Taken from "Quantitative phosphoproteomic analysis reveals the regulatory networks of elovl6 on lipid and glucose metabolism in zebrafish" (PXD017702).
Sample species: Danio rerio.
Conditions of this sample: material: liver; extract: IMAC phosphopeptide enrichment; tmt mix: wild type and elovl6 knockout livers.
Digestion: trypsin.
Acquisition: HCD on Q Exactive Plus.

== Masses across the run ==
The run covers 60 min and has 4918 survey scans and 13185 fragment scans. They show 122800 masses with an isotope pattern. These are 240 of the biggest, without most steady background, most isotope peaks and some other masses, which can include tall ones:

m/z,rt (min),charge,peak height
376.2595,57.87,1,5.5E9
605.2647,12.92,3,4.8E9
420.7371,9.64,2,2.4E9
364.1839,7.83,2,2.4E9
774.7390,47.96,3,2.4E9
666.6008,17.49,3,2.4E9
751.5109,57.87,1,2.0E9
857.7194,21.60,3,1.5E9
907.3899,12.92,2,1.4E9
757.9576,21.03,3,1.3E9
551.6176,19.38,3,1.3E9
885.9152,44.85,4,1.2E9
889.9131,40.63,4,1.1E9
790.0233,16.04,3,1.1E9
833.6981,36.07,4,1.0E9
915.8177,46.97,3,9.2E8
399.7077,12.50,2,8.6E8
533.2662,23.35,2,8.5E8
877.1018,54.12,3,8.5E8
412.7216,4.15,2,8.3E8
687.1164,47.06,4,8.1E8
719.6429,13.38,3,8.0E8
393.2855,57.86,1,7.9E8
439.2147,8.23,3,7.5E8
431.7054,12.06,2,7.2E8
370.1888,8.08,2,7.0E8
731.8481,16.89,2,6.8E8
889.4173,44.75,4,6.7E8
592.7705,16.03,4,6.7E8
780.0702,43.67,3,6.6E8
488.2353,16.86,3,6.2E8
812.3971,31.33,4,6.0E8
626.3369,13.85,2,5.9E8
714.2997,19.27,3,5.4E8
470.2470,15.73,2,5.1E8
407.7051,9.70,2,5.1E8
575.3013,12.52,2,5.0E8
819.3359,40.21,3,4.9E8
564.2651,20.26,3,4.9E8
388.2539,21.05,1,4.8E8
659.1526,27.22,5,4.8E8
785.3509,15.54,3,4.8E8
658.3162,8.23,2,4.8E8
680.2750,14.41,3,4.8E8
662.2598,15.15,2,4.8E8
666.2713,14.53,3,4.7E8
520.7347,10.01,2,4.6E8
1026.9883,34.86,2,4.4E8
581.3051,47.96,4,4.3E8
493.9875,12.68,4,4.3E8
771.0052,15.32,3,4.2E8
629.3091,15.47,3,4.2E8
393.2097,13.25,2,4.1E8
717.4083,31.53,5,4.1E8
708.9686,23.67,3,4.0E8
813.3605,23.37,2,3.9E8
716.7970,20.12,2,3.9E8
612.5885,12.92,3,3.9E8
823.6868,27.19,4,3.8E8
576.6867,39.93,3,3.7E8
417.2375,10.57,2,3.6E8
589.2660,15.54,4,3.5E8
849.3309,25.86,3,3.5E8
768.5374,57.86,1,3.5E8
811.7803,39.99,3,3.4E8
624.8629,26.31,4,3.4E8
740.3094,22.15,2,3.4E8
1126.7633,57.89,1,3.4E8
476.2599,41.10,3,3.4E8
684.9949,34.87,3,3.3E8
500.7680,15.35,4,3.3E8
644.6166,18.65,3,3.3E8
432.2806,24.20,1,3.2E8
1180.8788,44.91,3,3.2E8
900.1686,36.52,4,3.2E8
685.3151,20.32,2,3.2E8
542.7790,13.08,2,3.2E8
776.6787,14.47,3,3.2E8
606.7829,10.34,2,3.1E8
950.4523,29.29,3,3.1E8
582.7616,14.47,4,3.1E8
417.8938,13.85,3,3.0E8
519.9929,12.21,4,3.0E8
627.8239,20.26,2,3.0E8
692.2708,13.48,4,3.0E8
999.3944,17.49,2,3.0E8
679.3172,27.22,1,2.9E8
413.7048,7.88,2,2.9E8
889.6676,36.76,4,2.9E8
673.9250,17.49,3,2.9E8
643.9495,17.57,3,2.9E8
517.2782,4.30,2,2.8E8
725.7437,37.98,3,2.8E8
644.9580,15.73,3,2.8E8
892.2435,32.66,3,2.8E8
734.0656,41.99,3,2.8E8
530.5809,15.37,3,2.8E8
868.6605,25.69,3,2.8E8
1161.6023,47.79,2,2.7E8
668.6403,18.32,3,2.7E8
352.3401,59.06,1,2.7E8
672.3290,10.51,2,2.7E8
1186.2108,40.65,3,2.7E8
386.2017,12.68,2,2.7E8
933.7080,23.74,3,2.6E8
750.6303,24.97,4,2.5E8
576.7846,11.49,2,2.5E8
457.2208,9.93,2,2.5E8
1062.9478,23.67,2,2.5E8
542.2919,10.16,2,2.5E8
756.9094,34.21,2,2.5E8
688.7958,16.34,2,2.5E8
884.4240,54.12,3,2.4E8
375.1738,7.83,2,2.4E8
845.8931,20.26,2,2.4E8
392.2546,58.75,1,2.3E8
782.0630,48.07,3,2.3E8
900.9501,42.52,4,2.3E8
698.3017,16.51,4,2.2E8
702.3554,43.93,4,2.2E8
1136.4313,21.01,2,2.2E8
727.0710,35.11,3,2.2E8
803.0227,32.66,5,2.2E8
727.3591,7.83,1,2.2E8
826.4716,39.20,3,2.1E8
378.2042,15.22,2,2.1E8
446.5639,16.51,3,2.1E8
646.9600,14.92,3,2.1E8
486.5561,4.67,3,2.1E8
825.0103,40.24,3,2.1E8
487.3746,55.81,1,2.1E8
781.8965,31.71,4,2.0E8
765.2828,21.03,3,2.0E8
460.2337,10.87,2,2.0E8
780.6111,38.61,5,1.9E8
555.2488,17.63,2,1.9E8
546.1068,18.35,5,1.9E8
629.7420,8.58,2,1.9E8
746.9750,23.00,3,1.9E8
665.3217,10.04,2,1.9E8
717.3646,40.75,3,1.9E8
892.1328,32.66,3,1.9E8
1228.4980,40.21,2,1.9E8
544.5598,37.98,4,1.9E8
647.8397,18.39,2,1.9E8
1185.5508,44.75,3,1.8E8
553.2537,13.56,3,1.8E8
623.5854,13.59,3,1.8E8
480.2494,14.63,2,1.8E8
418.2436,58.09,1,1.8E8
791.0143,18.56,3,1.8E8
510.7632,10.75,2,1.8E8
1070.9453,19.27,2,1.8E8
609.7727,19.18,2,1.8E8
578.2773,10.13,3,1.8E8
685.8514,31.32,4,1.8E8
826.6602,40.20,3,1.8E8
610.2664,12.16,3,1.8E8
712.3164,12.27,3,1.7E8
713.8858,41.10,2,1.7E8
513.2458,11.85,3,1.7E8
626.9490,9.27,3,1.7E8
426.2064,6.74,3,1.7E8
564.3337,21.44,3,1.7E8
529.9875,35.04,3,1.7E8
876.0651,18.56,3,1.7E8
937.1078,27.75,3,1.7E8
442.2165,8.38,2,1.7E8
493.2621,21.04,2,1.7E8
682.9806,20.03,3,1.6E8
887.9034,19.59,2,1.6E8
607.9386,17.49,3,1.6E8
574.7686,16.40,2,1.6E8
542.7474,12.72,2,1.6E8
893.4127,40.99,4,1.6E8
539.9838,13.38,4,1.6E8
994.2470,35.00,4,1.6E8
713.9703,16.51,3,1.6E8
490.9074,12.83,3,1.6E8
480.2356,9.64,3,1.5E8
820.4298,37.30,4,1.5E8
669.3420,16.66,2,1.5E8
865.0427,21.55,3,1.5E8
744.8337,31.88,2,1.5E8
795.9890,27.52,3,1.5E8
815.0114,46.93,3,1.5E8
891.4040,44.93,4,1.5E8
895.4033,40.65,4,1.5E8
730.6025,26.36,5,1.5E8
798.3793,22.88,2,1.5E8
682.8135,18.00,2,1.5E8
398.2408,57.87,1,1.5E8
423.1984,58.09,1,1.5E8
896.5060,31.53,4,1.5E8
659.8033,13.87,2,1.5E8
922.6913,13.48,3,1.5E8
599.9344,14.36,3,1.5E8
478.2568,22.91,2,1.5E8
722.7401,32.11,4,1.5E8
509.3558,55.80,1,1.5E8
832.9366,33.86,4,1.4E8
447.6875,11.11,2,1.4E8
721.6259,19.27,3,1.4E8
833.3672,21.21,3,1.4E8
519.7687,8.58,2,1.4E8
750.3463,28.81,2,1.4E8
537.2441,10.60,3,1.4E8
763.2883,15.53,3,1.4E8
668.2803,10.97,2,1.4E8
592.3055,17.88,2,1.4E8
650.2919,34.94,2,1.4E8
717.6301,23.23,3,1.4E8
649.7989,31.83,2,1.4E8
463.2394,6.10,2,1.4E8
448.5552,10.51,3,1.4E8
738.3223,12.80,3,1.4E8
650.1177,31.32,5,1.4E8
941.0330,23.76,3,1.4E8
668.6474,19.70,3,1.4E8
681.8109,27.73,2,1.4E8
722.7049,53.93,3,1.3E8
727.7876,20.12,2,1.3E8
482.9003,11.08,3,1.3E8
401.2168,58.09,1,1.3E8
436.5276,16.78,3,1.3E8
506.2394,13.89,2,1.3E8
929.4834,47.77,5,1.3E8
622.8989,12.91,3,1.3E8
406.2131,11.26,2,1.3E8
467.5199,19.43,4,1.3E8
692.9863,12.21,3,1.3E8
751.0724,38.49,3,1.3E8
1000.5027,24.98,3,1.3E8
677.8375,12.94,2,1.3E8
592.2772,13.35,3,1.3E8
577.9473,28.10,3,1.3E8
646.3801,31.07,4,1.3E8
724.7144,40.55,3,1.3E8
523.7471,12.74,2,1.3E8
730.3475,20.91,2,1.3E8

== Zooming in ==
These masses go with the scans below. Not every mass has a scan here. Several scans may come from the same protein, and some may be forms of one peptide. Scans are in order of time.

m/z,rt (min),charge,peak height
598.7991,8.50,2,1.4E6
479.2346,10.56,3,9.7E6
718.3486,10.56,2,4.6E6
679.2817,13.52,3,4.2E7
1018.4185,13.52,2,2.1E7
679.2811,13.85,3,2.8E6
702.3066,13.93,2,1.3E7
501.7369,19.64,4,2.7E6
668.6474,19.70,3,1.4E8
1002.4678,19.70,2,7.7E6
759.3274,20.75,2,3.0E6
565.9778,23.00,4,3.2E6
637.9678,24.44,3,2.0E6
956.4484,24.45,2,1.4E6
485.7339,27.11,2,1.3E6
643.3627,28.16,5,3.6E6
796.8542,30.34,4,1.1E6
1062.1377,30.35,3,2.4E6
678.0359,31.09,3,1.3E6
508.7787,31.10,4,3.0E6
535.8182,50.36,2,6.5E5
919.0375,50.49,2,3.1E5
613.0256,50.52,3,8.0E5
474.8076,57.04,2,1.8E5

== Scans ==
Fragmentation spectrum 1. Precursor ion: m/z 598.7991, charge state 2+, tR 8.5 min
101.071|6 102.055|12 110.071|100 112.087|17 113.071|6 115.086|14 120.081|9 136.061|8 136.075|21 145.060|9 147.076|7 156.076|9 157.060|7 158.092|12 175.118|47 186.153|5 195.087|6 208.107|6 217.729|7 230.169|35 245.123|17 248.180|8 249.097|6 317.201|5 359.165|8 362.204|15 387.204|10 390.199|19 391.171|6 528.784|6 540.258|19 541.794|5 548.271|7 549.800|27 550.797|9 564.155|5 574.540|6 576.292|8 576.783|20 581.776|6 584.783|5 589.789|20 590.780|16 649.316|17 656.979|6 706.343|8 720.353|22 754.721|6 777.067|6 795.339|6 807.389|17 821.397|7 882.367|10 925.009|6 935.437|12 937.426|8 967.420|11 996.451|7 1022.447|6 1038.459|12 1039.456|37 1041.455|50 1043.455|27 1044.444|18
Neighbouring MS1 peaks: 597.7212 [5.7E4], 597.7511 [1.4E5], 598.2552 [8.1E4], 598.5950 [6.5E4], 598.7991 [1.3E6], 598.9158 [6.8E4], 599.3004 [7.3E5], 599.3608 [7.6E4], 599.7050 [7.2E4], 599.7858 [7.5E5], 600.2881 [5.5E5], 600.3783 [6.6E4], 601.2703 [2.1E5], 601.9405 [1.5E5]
Suggested sequence: (+229.16)-C(+57.02)TGTATNSR (0.99)
Protein: Protein kinase C delta type (prkcdb, A0A8M9QDJ7)
What each peak is: 175.118 (y1) | 706.343 (y7) | 807.389 (y8) | 390.199 (b1) | 548.271 (b3) | 649.316 (b4) | 720.353 (b5) | 821.397 (b6) | 935.437 (b7) | 158.092 (y1-NH3) | 245.123 (y2-NH3) | 359.165 (y3-NH3) | 362.204 (a1) | 589.789 (p-H2O^2) | 112.087 (imm R-NH3) | 230.169 (whole tag)

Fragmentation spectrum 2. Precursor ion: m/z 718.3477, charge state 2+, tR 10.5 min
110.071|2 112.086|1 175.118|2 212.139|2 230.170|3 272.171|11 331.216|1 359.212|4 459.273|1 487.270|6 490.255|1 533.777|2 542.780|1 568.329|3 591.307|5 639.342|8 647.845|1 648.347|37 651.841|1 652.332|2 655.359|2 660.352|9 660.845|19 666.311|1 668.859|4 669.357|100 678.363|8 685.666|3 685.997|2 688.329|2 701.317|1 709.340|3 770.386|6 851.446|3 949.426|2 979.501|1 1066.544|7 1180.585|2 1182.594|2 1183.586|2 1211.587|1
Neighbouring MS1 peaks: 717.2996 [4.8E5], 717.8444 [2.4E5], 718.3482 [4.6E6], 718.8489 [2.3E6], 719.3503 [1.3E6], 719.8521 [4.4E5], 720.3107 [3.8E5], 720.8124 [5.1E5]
Suggested sequence: (+229.16)-EQPADRAS(+79.97)PR (0.99)
Protein: E3 ubiquitin-protein ligase TTC3 isoform X1 (ttc3, A0AC58GKW7)
What each peak is: 175.118 (y1) | 272.171 (y2) | 666.311 (y5) | 949.426 (y8) | 359.212 (b1) | 487.270 (b2) | 655.359 (b4) | 770.386 (b5) | 568.329 (y5-H3PO4) | 851.446 (y8-H3PO4) | 490.255 (b7-H2O^2) | 1066.544 (b8-H3PO4) | 533.777 (b8-H3PO4^2) | 331.216 (a1) | 459.273 (a2) | 669.357 (p-H3PO4^2) | 709.340 (p-H2O^2) | 112.086 (imm R-NH3) | 230.170 (whole tag)

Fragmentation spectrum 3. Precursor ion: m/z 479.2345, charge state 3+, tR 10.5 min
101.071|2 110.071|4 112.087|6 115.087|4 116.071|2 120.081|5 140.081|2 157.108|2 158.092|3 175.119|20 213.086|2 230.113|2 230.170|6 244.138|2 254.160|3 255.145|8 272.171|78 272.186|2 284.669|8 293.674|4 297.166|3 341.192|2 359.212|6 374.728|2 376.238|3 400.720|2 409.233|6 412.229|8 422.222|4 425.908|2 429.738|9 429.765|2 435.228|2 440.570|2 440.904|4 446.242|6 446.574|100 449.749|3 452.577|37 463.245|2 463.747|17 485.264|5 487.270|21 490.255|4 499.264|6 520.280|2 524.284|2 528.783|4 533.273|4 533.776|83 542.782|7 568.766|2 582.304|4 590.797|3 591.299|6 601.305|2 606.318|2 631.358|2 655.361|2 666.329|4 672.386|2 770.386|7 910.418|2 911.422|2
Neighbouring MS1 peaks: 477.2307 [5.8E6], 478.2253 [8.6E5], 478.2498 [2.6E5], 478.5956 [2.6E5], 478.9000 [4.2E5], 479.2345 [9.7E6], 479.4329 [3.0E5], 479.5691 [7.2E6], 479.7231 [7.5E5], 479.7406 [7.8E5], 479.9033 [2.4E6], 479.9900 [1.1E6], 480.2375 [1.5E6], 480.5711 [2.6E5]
The same neutral mass as scan 2, at another charge and at about the same time. The peaks in common include scan 2's b1, b2, b4, b5, y1 and y2.
Suggested sequence: (+229.16)-EQPADRAS(+79.97)PR (0.99)
Protein: E3 ubiquitin-protein ligase TTC3 isoform X1 (ttc3, A0AC58GKW7)
What each peak is: 175.119 (y1) | 272.171 (y2) | 359.212 (b1) | 487.270 (b2) | 655.361 (b4) | 770.386 (b5) | 463.747 (b6^2) | 499.264 (b7^2) | 157.108 (y1-H2O) | 158.092 (y1-NH3) | 254.160 (y2-H2O) | 255.145 (y2-NH3) | 341.192 (y3-H3PO4) | 412.229 (y4-H3PO4) | 284.669 (y5-H3PO4^2) | 490.255 (b7-H2O^2) | 533.776 (b8-H3PO4^2) | 582.304 (b9-H3PO4^2) | 446.574 (p-H3PO4^3) | 101.071 (imm Q) | 112.087 (imm R-NH3) | 230.170 (whole tag)

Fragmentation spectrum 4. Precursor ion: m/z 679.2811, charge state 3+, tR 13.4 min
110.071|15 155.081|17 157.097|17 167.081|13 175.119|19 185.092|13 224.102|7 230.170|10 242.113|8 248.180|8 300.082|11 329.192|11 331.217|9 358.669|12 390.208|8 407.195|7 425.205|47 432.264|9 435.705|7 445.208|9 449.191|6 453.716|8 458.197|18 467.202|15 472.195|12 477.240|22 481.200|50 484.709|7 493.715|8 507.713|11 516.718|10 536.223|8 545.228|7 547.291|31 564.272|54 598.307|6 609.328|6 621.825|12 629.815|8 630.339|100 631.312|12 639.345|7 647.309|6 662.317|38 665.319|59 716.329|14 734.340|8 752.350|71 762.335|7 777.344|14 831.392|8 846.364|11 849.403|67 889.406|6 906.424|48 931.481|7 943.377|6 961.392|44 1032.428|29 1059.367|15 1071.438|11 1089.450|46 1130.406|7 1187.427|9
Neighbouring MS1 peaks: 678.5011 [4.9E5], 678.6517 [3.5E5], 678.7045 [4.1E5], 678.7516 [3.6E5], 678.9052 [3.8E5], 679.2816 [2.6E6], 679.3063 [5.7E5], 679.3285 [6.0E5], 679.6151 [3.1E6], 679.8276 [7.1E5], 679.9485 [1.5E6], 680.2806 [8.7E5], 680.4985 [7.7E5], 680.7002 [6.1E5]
Suggested sequence: (+229.16)-TTDDDS(+79.97)DAGPSTSSNTR (0.99)
Protein: Deoxynucleotidyltransferase terminal-interacting protein 2 (dnttip2, A0A8N7UZA2)
What each peak is: 175.119 (y1) | 390.208 (y3) | 477.240 (y4) | 564.272 (y5) | 665.319 (y6) | 752.350 (y7) | 849.403 (y8) | 425.205 (y8^2) | 906.424 (y9) | 453.716 (y9^2) | 331.217 (b1) | 432.264 (b2) | 547.291 (b3) | 662.317 (b4) | 777.344 (b5) | 1059.367 (b7) | 1130.406 (b8) | 1187.427 (b9) | 647.309 (y6-H2O) | 734.340 (y7-H2O) | 831.392 (y8-H2O) | 889.406 (y9-NH3) | 445.208 (y9-NH3^2) | 846.364 (b6-H3PO4) | 961.392 (b7-H3PO4) | 1032.428 (b8-H3PO4) | 1089.450 (b9-H3PO4) | 155.081 (int GP) | 157.097 (int PS-CO) | 167.081 (int PS-H2O) | 185.092 (int PS) | 224.102 (int GPS-H2O) | 242.113 (int GPS) | 230.170 (whole tag)

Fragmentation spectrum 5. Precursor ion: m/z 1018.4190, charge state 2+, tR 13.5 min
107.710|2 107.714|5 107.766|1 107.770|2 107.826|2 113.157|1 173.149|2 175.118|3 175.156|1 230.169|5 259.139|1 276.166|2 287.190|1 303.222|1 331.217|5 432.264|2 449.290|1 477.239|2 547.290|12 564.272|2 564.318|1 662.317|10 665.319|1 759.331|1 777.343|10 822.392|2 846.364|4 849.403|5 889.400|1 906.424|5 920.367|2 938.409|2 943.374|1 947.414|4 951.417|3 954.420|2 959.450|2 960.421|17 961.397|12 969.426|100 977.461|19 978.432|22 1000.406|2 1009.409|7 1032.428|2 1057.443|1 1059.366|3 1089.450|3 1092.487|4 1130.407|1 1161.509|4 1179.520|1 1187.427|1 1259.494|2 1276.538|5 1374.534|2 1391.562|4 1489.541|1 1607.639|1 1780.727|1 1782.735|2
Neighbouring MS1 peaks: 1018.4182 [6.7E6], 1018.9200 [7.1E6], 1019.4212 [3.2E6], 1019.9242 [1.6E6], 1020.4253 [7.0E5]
The same neutral mass as scan 4, at another charge and at about the same time. The peaks in common include that scan's b8, b9, y1, y4, y5, y6, y8 and y9.
Suggested sequence: (+229.16)-TTDDDS(+79.97)DAGPSTSSNTR (0.99)
Protein: Deoxynucleotidyltransferase terminal-interacting protein 2 (dnttip2, A0A8N7UZA2)
What each peak is: 175.118 (y1) | 276.166 (y2) | 477.239 (y4) | 564.272 (y5) | 665.319 (y6) | 849.403 (y8) | 906.424 (y9) | 977.461 (y10) | 1092.487 (y11) | 1259.494 (y12) | 1489.541 (y14) | 331.217 (b1) | 432.264 (b2) | 547.290 (b3) | 662.317 (b4) | 777.343 (b5) | 1059.366 (b7) | 1130.407 (b8) | 1187.427 (b9) | 259.139 (y2-NH3) | 889.400 (y9-NH3) | 959.450 (y10-H2O) | 1161.509 (y12-H3PO4) | 1276.538 (y13-H3PO4) | 1391.562 (y14-H3PO4) | 1607.639 (y16-H3PO4) | 759.331 (b5-H2O) | 846.364 (b6-H3PO4) | 961.397 (b7-H3PO4) | 1032.428 (b8-H3PO4) | 1089.450 (b9-H3PO4) | 303.222 (a1) | 969.426 (p-H3PO4^2) | 1009.409 (p-H2O^2) | 230.169 (whole tag)

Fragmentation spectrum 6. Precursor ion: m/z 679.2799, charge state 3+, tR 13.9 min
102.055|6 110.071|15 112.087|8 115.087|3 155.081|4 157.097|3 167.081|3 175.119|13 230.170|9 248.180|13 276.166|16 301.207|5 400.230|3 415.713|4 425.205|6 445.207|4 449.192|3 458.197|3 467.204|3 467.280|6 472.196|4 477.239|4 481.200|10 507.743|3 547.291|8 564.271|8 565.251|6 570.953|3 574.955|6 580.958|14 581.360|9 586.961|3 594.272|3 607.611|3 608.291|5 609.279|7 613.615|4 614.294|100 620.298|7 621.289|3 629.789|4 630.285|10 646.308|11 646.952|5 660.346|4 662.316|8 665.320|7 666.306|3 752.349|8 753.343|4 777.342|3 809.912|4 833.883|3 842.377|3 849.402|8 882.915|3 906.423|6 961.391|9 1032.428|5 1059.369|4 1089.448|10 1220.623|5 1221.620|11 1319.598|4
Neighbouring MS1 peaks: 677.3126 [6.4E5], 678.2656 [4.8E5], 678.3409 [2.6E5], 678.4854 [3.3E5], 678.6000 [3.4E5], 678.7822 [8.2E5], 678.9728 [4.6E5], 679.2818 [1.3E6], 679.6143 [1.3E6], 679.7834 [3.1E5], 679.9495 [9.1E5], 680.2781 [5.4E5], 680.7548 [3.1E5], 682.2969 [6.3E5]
The same precursor as scan 4. Shared peaks include scan 4's y1, y4, y5, y6, y7, y8, y8^2 and y9.
Suggested sequence: (+229.16)-TTDDDS(+79.97)DAGPSTSSNTR (0.99)
Protein: Deoxynucleotidyltransferase terminal-interacting protein 2 (dnttip2, A0A8N7UZA2)
What each peak is: 175.119 (y1) | 276.166 (y2) | 477.239 (y4) | 564.271 (y5) | 665.320 (y6) | 752.349 (y7) | 849.402 (y8) | 425.205 (y8^2) | 906.423 (y9) | 547.291 (b3) | 662.316 (b4) | 777.342 (b5) | 1059.369 (b7) | 445.207 (y9-NH3^2) | 961.391 (b7-H3PO4) | 1032.428 (b8-H3PO4) | 1089.448 (b9-H3PO4) | 112.087 (imm R-NH3) | 230.170 (whole tag)

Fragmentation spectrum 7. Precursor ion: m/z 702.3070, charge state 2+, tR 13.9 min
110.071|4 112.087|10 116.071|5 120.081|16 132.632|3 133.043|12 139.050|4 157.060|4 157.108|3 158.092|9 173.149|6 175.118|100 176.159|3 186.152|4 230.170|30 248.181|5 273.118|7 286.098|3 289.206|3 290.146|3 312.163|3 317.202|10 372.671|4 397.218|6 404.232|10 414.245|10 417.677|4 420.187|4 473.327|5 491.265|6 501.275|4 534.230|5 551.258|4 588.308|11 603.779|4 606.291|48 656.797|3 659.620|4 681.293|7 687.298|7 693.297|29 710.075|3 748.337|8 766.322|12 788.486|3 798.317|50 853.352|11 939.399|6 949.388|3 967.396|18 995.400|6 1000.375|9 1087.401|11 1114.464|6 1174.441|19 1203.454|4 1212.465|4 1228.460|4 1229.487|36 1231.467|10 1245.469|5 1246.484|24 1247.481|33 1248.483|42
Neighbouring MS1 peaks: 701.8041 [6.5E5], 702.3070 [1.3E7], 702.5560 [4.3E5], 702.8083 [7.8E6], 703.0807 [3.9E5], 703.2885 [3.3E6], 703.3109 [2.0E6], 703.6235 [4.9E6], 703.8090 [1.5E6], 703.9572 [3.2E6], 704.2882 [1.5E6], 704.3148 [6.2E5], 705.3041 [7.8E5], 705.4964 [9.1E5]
Suggested sequence: (+229.16)-SSSDC(+57.02)SNFDR (0.99)
Protein: Protein kinase C delta type (prkcdb, A0A8M9QDJ7)
What each peak is: 175.118 (y1) | 290.146 (y2) | 551.258 (y4) | 798.317 (y6) | 1000.375 (y8) | 1087.401 (y9) | 317.202 (b1) | 404.232 (b2) | 491.265 (b3) | 606.291 (b4) | 766.322 (b5) | 853.352 (b6) | 967.396 (b7) | 1114.464 (b8) | 1229.487 (b9) | 157.108 (y1-H2O) | 158.092 (y1-NH3) | 273.118 (y2-NH3) | 420.187 (y3-NH3) | 534.230 (y4-NH3) | 949.388 (b7-H2O) | 1212.465 (b9-NH3) | 289.206 (a1) | 939.399 (a7) | 693.297 (p-H2O^2) | 112.087 (imm R-NH3) | 120.081 (imm F) | 133.043 (imm C(cam)) | 230.170 (whole tag)

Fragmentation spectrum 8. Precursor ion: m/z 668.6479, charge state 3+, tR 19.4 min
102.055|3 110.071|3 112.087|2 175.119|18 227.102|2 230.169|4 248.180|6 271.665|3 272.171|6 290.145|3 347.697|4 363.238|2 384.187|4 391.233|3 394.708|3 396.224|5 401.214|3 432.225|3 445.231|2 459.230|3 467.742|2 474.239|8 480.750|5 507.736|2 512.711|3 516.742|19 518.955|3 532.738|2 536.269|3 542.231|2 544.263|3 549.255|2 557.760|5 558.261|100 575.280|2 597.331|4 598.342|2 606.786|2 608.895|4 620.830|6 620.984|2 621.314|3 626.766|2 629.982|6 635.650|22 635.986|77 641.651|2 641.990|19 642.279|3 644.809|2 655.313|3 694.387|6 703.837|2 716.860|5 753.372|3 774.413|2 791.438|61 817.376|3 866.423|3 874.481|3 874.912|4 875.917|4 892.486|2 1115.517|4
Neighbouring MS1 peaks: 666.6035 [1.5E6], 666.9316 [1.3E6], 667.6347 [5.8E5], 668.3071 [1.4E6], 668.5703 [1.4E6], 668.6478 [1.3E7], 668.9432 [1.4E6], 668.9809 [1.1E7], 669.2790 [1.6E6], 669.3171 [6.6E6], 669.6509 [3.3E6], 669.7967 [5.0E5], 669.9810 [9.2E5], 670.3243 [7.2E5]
Suggested sequence: (+229.16)-EDTGREDT(+79.97)PPPVPER (0.99)
Protein: Na(+)/H(+) exchange regulatory cofactor NHE-RF (nherf1b, A0A8M2BLP8)
What each peak is: 175.119 (y1) | 401.214 (y3) | 597.331 (y5) | 694.387 (y6) | 347.697 (y6^2) | 791.438 (y7) | 396.224 (y7^2) | 474.239 (b2) | 575.280 (b3) | 394.708 (b5^2) | 459.230 (b6^2) | 516.742 (b7^2) | 384.187 (y3-NH3) | 774.413 (y7-NH3) | 874.481 (y8-H3PO4) | 716.860 (y13-H3PO4^2) | 507.736 (b7-H2O^2) | 1115.517 (b8-H3PO4) | 558.261 (b8-H3PO4^2) | 606.786 (b9-H3PO4^2) | 655.313 (b10-H3PO4^2) | 703.837 (b11-H3PO4^2) | 753.372 (b12-H3PO4^2) | 866.423 (b14-H3PO4^2) | 635.986 (p-H3PO4^3) | 227.102 (int PE) | 391.233 (int PPPV) | 102.055 (imm E) | 112.087 (imm R-NH3) | 230.169 (whole tag)

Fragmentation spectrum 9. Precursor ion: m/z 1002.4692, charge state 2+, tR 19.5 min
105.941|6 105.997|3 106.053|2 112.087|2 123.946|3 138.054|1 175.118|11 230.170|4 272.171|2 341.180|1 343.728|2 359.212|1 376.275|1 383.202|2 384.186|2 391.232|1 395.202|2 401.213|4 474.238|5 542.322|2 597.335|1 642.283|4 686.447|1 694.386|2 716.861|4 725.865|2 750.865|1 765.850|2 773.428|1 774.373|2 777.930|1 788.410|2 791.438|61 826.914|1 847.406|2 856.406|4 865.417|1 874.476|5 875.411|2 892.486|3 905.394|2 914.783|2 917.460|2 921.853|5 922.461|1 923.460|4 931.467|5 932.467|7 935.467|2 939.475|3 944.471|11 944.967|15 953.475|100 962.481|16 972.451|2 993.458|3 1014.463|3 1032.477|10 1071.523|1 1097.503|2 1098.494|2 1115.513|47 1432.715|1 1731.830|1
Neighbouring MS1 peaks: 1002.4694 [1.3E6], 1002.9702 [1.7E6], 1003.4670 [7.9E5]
Same neutral mass as scan 8, in a different charge state and at about the same time. Shared peaks include scan 8's b2, y1, y3, y5, y6 and y7.
Suggested sequence: (+229.16)-EDTGREDT(+79.97)PPPVPER (0.99)
Protein: Na(+)/H(+) exchange regulatory cofactor NHE-RF (nherf1b, A0A8M2BLP8)
What each peak is: 175.118 (y1) | 401.213 (y3) | 597.335 (y5) | 694.386 (y6) | 791.438 (y7) | 972.451 (y8) | 765.850 (y13^2) | 359.212 (b1) | 474.238 (b2) | 788.410 (b5) | 1032.477 (b7) | 383.202 (y3-H2O) | 384.186 (y3-NH3) | 773.428 (y7-H2O) | 874.476 (y8-H3PO4) | 1432.715 (y13-H3PO4) | 716.861 (y13-H3PO4^2) | 774.373 (y14-H3PO4^2) | 1014.463 (b7-H2O) | 1115.513 (b8-H3PO4) | 1731.830 (b14-H3PO4) | 953.475 (p-H3PO4^2) | 993.458 (p-H2O^2) | 391.232 (int PPPV) | 112.087 (imm R-NH3) | 230.170 (whole tag)

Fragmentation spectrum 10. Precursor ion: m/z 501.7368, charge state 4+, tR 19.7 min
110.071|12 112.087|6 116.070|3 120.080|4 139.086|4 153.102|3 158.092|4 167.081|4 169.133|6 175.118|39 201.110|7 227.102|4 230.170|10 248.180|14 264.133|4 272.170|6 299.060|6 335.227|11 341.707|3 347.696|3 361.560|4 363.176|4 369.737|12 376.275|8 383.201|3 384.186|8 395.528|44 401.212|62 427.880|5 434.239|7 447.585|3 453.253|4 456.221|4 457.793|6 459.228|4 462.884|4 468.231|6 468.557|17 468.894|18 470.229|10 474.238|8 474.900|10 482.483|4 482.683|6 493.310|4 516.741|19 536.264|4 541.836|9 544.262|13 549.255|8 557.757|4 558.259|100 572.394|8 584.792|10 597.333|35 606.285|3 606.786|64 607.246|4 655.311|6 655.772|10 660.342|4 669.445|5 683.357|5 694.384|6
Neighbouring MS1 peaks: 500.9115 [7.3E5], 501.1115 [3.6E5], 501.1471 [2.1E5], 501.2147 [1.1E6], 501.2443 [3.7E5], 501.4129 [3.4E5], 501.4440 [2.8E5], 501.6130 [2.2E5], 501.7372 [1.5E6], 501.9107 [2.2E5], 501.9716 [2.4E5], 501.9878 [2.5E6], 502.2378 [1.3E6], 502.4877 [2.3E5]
Same neutral mass as scan 8, at another charge and at about the same time. Recurring here: scan 8's b2, b6^2, b7^2, y1, y3, y5, y6 and y6^2.
Suggested sequence: (+229.16)-EDTGREDT(+79.97)PPPVPER (0.98)
Protein: Na(+)/H(+) exchange regulatory cofactor NHE-RF (nherf1b, A0A8M2BLP8)
What each peak is: 175.118 (y1) | 401.212 (y3) | 201.110 (y3^2) | 597.333 (y5) | 694.384 (y6) | 347.696 (y6^2) | 474.238 (b2) | 459.228 (b6^2) | 516.741 (b7^2) | 607.246 (b8^2) | 655.772 (b9^2) | 158.092 (y1-NH3) | 383.201 (y3-H2O) | 384.186 (y3-NH3) | 558.259 (b8-H3PO4^2) | 606.786 (b9-H3PO4^2) | 655.311 (b10-H3PO4^2) | 227.102 (int PE) | 112.087 (imm R-NH3) | 230.170 (whole tag)

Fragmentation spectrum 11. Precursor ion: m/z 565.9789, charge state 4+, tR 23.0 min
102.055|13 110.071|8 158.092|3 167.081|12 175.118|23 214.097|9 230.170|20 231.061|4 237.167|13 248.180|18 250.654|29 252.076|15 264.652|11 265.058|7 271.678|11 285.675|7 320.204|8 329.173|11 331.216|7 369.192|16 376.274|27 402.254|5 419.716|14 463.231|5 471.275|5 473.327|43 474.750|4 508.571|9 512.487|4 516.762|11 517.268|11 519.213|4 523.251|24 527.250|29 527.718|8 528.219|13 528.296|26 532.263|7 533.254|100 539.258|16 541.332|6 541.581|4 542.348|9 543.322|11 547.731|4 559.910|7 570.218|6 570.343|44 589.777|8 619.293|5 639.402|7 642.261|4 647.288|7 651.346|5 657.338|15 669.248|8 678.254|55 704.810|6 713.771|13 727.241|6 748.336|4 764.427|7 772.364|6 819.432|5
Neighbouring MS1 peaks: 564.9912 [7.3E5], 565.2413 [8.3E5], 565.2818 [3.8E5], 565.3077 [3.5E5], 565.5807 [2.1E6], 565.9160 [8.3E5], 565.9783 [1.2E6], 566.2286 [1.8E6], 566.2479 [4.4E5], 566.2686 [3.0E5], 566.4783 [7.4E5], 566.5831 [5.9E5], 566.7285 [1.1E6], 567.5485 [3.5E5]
Suggested sequence: not identified

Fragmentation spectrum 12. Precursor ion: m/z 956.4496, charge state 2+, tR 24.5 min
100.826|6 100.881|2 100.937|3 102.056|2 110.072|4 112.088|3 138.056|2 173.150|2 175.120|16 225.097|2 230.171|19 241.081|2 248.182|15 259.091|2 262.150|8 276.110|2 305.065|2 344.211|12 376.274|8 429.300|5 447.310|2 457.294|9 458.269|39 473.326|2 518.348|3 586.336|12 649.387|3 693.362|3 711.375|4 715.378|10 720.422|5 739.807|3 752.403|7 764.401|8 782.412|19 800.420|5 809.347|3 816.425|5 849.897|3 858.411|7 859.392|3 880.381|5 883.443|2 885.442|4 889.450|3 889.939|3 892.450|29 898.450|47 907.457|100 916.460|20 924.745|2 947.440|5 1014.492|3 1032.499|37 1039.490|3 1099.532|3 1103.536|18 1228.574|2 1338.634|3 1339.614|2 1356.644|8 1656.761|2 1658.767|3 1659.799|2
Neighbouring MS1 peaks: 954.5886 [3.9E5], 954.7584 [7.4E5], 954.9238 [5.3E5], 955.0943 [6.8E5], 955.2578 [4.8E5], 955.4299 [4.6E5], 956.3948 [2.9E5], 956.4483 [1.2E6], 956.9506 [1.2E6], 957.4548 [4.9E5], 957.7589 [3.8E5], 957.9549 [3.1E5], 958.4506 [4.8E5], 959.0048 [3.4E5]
Suggested sequence: (+229.16)-NLEETTDAPSS(+79.97)PVSR (0.95)
Protein: Deoxynucleotidyltransferase terminal-interacting protein 2 (dnttip2, A0A8N7UZA2)
What each peak is: 175.120 (y1) | 262.150 (y2) | 458.269 (y4) | 809.347 (y7) | 880.381 (y8) | 344.211 (b1) | 457.294 (b2) | 586.336 (b3) | 715.378 (b4) | 816.425 (b5) | 1032.499 (b7) | 1103.536 (b8) | 711.375 (y7-H3PO4) | 782.412 (y8-H3PO4) | 1099.532 (y11-H3PO4) | 1228.574 (y12-H3PO4) | 1014.492 (b7-H2O) | 1356.644 (b11-H3PO4) | 429.300 (a2) | 907.457 (p-H3PO4^2) | 947.440 (p-H2O^2) | 241.081 (int EE-H2O) | 259.091 (int EE) | 230.171 (whole tag)

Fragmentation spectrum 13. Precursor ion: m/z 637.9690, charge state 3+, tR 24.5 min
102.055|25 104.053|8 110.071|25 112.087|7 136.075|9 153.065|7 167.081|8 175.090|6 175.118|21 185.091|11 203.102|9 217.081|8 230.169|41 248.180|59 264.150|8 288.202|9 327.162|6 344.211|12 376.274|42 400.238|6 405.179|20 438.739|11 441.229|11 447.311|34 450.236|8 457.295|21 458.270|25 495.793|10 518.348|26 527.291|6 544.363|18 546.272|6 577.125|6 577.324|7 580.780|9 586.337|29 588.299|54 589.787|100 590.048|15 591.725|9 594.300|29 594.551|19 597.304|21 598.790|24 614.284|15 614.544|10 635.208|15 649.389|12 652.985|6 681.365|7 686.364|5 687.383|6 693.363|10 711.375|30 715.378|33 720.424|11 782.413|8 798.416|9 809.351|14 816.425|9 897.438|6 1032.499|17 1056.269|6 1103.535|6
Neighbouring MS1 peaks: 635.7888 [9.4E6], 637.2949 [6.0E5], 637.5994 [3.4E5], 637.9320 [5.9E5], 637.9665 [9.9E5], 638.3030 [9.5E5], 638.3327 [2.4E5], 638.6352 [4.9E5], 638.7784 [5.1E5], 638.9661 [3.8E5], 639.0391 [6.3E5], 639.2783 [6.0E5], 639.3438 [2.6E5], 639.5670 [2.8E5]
Same neutral mass as scan 12, in a different charge state and at about the same time. Shared peaks include that scan's b3, b4, b5, b7, b8, y1, y4 and y7.
Suggested sequence: (+229.16)-NLEETTDAPSS(+79.97)PVSR (0.95)
Protein: Deoxynucleotidyltransferase terminal-interacting protein 2 (dnttip2, A0A8N7UZA2)
What each peak is: 175.118 (y1) | 458.270 (y4) | 809.351 (y7) | 405.179 (y7^2) | 344.211 (b1) | 457.295 (b2) | 586.337 (b3) | 715.378 (b4) | 816.425 (b5) | 1032.499 (b7) | 1103.535 (b8) | 527.291 (y5-H3PO4) | 264.150 (y5-H3PO4^2) | 711.375 (y7-H3PO4) | 782.413 (y8-H3PO4) | 897.438 (y9-H3PO4) | 798.416 (b5-H2O) | 687.383 (a4) | 102.055 (imm E) | 112.087 (imm R-NH3) | 230.169 (whole tag)

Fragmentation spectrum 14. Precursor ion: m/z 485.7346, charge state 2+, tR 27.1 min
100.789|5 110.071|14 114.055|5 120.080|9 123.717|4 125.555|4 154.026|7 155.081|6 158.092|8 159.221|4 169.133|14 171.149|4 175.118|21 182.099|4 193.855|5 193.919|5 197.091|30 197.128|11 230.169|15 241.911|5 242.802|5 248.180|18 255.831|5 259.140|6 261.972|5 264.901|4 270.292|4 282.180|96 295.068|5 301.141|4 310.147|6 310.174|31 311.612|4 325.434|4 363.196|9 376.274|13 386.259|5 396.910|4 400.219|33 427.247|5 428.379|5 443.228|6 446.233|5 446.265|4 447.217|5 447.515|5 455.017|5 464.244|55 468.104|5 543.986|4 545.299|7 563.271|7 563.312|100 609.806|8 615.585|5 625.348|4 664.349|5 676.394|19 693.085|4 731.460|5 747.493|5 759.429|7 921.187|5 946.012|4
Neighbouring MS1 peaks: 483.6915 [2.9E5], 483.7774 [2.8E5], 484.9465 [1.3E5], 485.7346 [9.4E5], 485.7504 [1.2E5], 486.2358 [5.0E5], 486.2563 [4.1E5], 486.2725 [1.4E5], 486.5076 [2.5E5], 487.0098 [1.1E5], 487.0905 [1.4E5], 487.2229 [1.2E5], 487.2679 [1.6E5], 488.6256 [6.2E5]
Suggested sequence: (+42.01)-AT(+79.97)IVTSTR (0.99)
Protein: calcium/calmodulin-dependent protein kinase (camk2g1, A0A8M2B379)
What each peak is: 175.118 (y1) | 363.196 (y3) | 464.244 (y4) | 563.312 (y5) | 676.394 (y6) | 114.055 (b1) | 295.068 (b2) | 158.092 (y1-NH3) | 259.140 (y2-NH3) | 446.233 (y4-H2O) | 447.217 (y4-NH3) | 545.299 (y5-H2O) | 759.429 (y7-H3PO4) | 197.091 (b2-H3PO4) | 310.174 (b3-H3PO4)

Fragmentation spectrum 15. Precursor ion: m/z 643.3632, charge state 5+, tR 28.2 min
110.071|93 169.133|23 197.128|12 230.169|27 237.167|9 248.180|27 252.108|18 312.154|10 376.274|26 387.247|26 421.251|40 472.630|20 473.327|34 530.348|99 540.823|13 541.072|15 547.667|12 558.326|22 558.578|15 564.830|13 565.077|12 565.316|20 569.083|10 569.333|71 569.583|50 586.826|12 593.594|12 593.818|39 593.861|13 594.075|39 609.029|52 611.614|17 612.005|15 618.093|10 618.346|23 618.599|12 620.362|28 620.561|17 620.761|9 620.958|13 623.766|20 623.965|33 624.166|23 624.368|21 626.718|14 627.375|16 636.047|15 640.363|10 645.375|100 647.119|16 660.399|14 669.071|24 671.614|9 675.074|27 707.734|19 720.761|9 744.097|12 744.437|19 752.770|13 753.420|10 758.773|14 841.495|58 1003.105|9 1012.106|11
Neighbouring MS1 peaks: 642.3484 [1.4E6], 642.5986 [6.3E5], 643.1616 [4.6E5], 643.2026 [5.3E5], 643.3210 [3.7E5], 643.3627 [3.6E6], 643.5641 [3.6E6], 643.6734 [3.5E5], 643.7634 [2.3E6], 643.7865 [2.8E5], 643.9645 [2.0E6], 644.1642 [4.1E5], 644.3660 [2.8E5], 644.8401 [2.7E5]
Suggested sequence: (+229.16)-K(+229.16)ADGVK(+229.16)EPQT(+79.97)TVVHNPVDGPK(+229.16) (0.50); or (+229.16)-K(+229.16)ADGVK(+229.16)EPQTT(+79.97)VVHNPVDGPK(+229.16) (0.50)
Protein: calcium/calmodulin-dependent protein kinase (camk2g1, A0A8M2B379)
What each peak is (top candidate): 376.274 (y1) | 473.327 (y2) | 237.167 (y2^2) | 530.348 (y3) | 645.375 (y4) | 744.437 (y5) | 841.495 (y6) | 421.251 (y6^2) | 387.247 (b3^2) | 472.630 (b7^3) | 547.667 (b9^3) | 707.734 (b13^3) | 753.420 (b14^3) | 1012.106 (b13-H3PO4^2) | 623.766 (p-H3PO4^5) | 312.154 (int PVD) | 110.071 (imm H) | 230.169 (whole tag) | 623.965 (p-H3PO4^5 isotope) | 624.166 (p-H3PO4^5 2nd isotope) | 624.368 (p-H3PO4^5 3rd isotope)

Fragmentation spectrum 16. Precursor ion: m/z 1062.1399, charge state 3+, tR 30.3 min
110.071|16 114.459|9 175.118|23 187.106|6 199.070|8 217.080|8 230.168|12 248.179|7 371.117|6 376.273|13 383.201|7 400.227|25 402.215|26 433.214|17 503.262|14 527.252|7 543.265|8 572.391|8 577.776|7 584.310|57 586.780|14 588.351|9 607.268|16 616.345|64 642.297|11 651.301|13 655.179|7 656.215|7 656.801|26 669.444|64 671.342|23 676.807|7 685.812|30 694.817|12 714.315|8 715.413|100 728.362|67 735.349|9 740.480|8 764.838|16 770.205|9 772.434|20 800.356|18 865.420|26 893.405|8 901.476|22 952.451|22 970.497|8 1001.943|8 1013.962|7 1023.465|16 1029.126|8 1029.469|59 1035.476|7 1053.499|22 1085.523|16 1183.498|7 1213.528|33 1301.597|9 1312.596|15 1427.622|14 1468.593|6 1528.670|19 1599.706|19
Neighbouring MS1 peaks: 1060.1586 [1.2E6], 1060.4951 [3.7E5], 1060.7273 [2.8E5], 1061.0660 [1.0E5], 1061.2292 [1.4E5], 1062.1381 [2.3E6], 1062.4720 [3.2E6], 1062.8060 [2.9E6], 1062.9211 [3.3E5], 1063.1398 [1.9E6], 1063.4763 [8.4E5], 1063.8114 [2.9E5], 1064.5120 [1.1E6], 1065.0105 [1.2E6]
Suggested sequence: (+229.16)-GDTIVGES(+79.97)DSESVATDVC(+57.02)TSHGSPSPQR (0.98)
Protein: Deoxynucleotidyltransferase terminal-interacting protein 2 (dnttip2, A0A8N7UZA2)
What each peak is: 175.118 (y1) | 400.227 (y3) | 584.310 (y5) | 671.342 (y6) | 728.362 (y7) | 865.420 (y8) | 433.214 (y8^2) | 952.451 (y9) | 1053.499 (y10) | 527.252 (y10^2) | 1213.528 (y11) | 607.268 (y11^2) | 1312.596 (y12) | 656.801 (y12^2) | 1427.622 (y13) | 714.315 (y13^2) | 1528.670 (y14) | 764.838 (y14^2) | 1599.706 (y15) | 800.356 (y15^2) | 893.405 (y17^2) | 402.215 (b2) | 503.262 (b3) | 616.345 (b4) | 715.413 (b5) | 772.434 (b6) | 901.476 (b7) | 1183.498 (b9) | 383.201 (y3-NH3) | 970.497 (b8-H3PO4) | 1085.523 (b9-H3PO4) | 1301.597 (b11-H3PO4) | 1468.593 (b12-H2O) | 588.351 (a4) | 1029.469 (p-H3PO4^3) | 187.106 (int SV) | 199.070 (int DT-H2O) | 217.080 (int DT) | 110.071 (imm H) | 230.168 (whole tag)

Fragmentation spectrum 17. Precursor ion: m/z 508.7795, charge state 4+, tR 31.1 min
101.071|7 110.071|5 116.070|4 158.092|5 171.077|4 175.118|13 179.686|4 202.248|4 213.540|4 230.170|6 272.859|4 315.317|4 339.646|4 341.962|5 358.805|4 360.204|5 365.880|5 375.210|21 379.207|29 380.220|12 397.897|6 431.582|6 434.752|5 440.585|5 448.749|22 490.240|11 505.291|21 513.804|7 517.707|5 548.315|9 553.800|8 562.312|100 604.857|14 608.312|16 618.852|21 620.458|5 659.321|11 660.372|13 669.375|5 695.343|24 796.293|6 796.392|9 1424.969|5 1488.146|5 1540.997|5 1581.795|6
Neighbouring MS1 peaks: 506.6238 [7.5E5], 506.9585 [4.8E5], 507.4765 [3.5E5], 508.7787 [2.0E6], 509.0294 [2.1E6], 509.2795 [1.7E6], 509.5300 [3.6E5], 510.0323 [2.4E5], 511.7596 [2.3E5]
Suggested sequence: (+229.16)-FRPEHLNLTSTQGFR (0.99)
Protein: Glycogen [starch] synthase, liver isoform X1 (gys2, A0AC58J5J7)
What each peak is: 175.118 (y1) | 379.207 (y3) | 608.312 (y5) | 695.343 (y6) | 796.392 (y7) | 380.220 (b4^2) | 448.749 (b5^2) | 505.291 (b6^2) | 562.312 (b7^2) | 375.210 (b7^3) | 618.852 (b8^2) | 669.375 (b9^2) | 158.092 (y1-NH3) | 490.240 (y4-NH3) | 553.800 (b7-NH3^2) | 660.372 (b9-H2O^2) | 101.071 (imm Q) | 110.071 (imm H) | 230.170 (whole tag)

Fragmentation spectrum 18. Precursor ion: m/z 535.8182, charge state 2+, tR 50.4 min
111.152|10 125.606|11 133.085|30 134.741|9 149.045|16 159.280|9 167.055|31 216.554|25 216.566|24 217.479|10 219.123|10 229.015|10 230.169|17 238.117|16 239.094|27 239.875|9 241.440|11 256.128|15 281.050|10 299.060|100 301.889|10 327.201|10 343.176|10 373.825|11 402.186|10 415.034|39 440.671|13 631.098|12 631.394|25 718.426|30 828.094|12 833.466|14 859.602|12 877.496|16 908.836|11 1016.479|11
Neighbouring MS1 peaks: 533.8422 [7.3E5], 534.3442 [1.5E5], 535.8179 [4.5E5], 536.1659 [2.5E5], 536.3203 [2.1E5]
Suggested sequence: no peptide assigned

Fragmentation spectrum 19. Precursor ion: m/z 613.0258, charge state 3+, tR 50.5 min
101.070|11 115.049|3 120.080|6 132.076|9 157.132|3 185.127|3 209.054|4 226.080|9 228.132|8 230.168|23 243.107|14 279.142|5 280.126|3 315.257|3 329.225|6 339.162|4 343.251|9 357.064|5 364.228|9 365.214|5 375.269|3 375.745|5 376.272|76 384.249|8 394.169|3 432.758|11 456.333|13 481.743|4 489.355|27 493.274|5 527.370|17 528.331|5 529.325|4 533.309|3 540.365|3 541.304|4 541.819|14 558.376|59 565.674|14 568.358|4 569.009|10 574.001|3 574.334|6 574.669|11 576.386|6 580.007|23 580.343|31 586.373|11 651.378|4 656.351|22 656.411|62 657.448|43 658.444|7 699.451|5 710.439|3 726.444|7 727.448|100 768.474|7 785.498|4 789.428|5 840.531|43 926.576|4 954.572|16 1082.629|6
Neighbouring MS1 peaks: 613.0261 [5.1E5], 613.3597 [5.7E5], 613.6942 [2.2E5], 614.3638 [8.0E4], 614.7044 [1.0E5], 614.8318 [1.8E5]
Suggested sequence: (+229.16)-LLAEALNQVS(+79.97)LK(+229.16) (0.99)
Protein: Protein kinase C delta type (prkcdb, A0A8M9QDJ7)
What each peak is: 376.272 (y1) | 489.355 (y2) | 656.351 (y3) | 343.251 (b1) | 456.333 (b2) | 527.370 (b3) | 656.411 (b4) | 727.448 (b5) | 840.531 (b6) | 954.572 (b7) | 1082.629 (b8) | 558.376 (y3-H3PO4) | 657.448 (y4-H3PO4) | 329.225 (y4-H3PO4^2) | 785.498 (y5-H3PO4) | 315.257 (a1) | 699.451 (a5) | 926.576 (a7) | 157.132 (int LA-CO) | 185.127 (int LA) | 228.132 (int LN) | 243.107 (int NQ) | 101.070 (imm Q) | 230.168 (whole tag)

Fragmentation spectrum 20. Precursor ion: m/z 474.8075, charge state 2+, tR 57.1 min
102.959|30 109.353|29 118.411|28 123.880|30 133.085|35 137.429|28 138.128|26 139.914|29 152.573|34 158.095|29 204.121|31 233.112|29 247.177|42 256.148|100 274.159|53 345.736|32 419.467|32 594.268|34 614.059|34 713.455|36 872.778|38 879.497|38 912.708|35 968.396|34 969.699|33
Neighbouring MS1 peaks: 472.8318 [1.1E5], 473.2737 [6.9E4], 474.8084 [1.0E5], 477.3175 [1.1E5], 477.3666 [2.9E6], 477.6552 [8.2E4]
Suggested sequence: unknown

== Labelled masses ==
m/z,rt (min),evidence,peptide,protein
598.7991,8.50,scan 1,(+229.16)-C(+57.02)TGTATNSR,prkcdb
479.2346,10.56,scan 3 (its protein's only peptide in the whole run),(+229.16)-EQPADRAS(+79.97)PR,ttc3 (rests on one peptide)
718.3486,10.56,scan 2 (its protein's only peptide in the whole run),(+229.16)-EQPADRAS(+79.97)PR,ttc3 (rests on one peptide)
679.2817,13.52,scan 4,(+229.16)-TTDDDS(+79.97)DAGPSTSSNTR,dnttip2
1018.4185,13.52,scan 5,(+229.16)-TTDDDS(+79.97)DAGPSTSSNTR,dnttip2
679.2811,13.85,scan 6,(+229.16)-TTDDDS(+79.97)DAGPSTSSNTR,dnttip2
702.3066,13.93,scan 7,(+229.16)-SSSDC(+57.02)SNFDR,prkcdb
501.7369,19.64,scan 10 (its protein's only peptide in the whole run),(+229.16)-EDTGREDT(+79.97)PPPVPER,nherf1b (rests on one peptide)
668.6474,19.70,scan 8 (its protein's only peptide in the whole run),(+229.16)-EDTGREDT(+79.97)PPPVPER,nherf1b (rests on one peptide)
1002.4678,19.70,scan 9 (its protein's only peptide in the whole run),(+229.16)-EDTGREDT(+79.97)PPPVPER,nherf1b (rests on one peptide)
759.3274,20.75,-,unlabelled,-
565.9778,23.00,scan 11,unlabelled,-
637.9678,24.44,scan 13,(+229.16)-NLEETTDAPSS(+79.97)PVSR,dnttip2
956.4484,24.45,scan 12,(+229.16)-NLEETTDAPSS(+79.97)PVSR,dnttip2
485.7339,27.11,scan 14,(+42.01)-AT(+79.97)IVTSTR,camk2g1
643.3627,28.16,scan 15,(+229.16)-K(+229.16)ADGVK(+229.16)EPQT(+79.97)TVVHNPVDGPK(+229.16) (site uncertain),camk2g1
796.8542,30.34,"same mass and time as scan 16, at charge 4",(+229.16)-GDTIVGES(+79.97)DSESVATDVC(+57.02)TSHGSPSPQR,dnttip2
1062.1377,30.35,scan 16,(+229.16)-GDTIVGES(+79.97)DSESVATDVC(+57.02)TSHGSPSPQR,dnttip2
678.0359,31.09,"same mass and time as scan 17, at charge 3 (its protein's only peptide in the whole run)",(+229.16)-FRPEHLNLTSTQGFR,gys2 (rests on one peptide)
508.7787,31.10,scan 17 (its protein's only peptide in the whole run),(+229.16)-FRPEHLNLTSTQGFR,gys2 (rests on one peptide)
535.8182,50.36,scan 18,unlabelled,-
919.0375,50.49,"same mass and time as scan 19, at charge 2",(+229.16)-LLAEALNQVS(+79.97)LK(+229.16),prkcdb
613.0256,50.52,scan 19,(+229.16)-LLAEALNQVS(+79.97)LK(+229.16),prkcdb
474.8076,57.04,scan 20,unlabelled,-

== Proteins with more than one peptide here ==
- Scans 1, 7 and 19: 3 peptides of Protein kinase C delta type (prkcdb, A0A8M9QDJ7). These scans cover residues 209-217, 287-298 and 635-644 of its 685 residues.
- Scans 4, 5, 6, 12, 13 and 16: 3 peptides of Deoxynucleotidyltransferase terminal-interacting protein 2 (dnttip2, A0A8N7UZA2). These scans cover residues 238-252, 289-316 and 595-611 of its 941 residues.
- Scans 14 and 15: 2 peptides of calcium/calmodulin-dependent protein kinase (camk2g1, A0A8M2B379). These scans cover residues 2-9 and 345-365 of its 598 residues.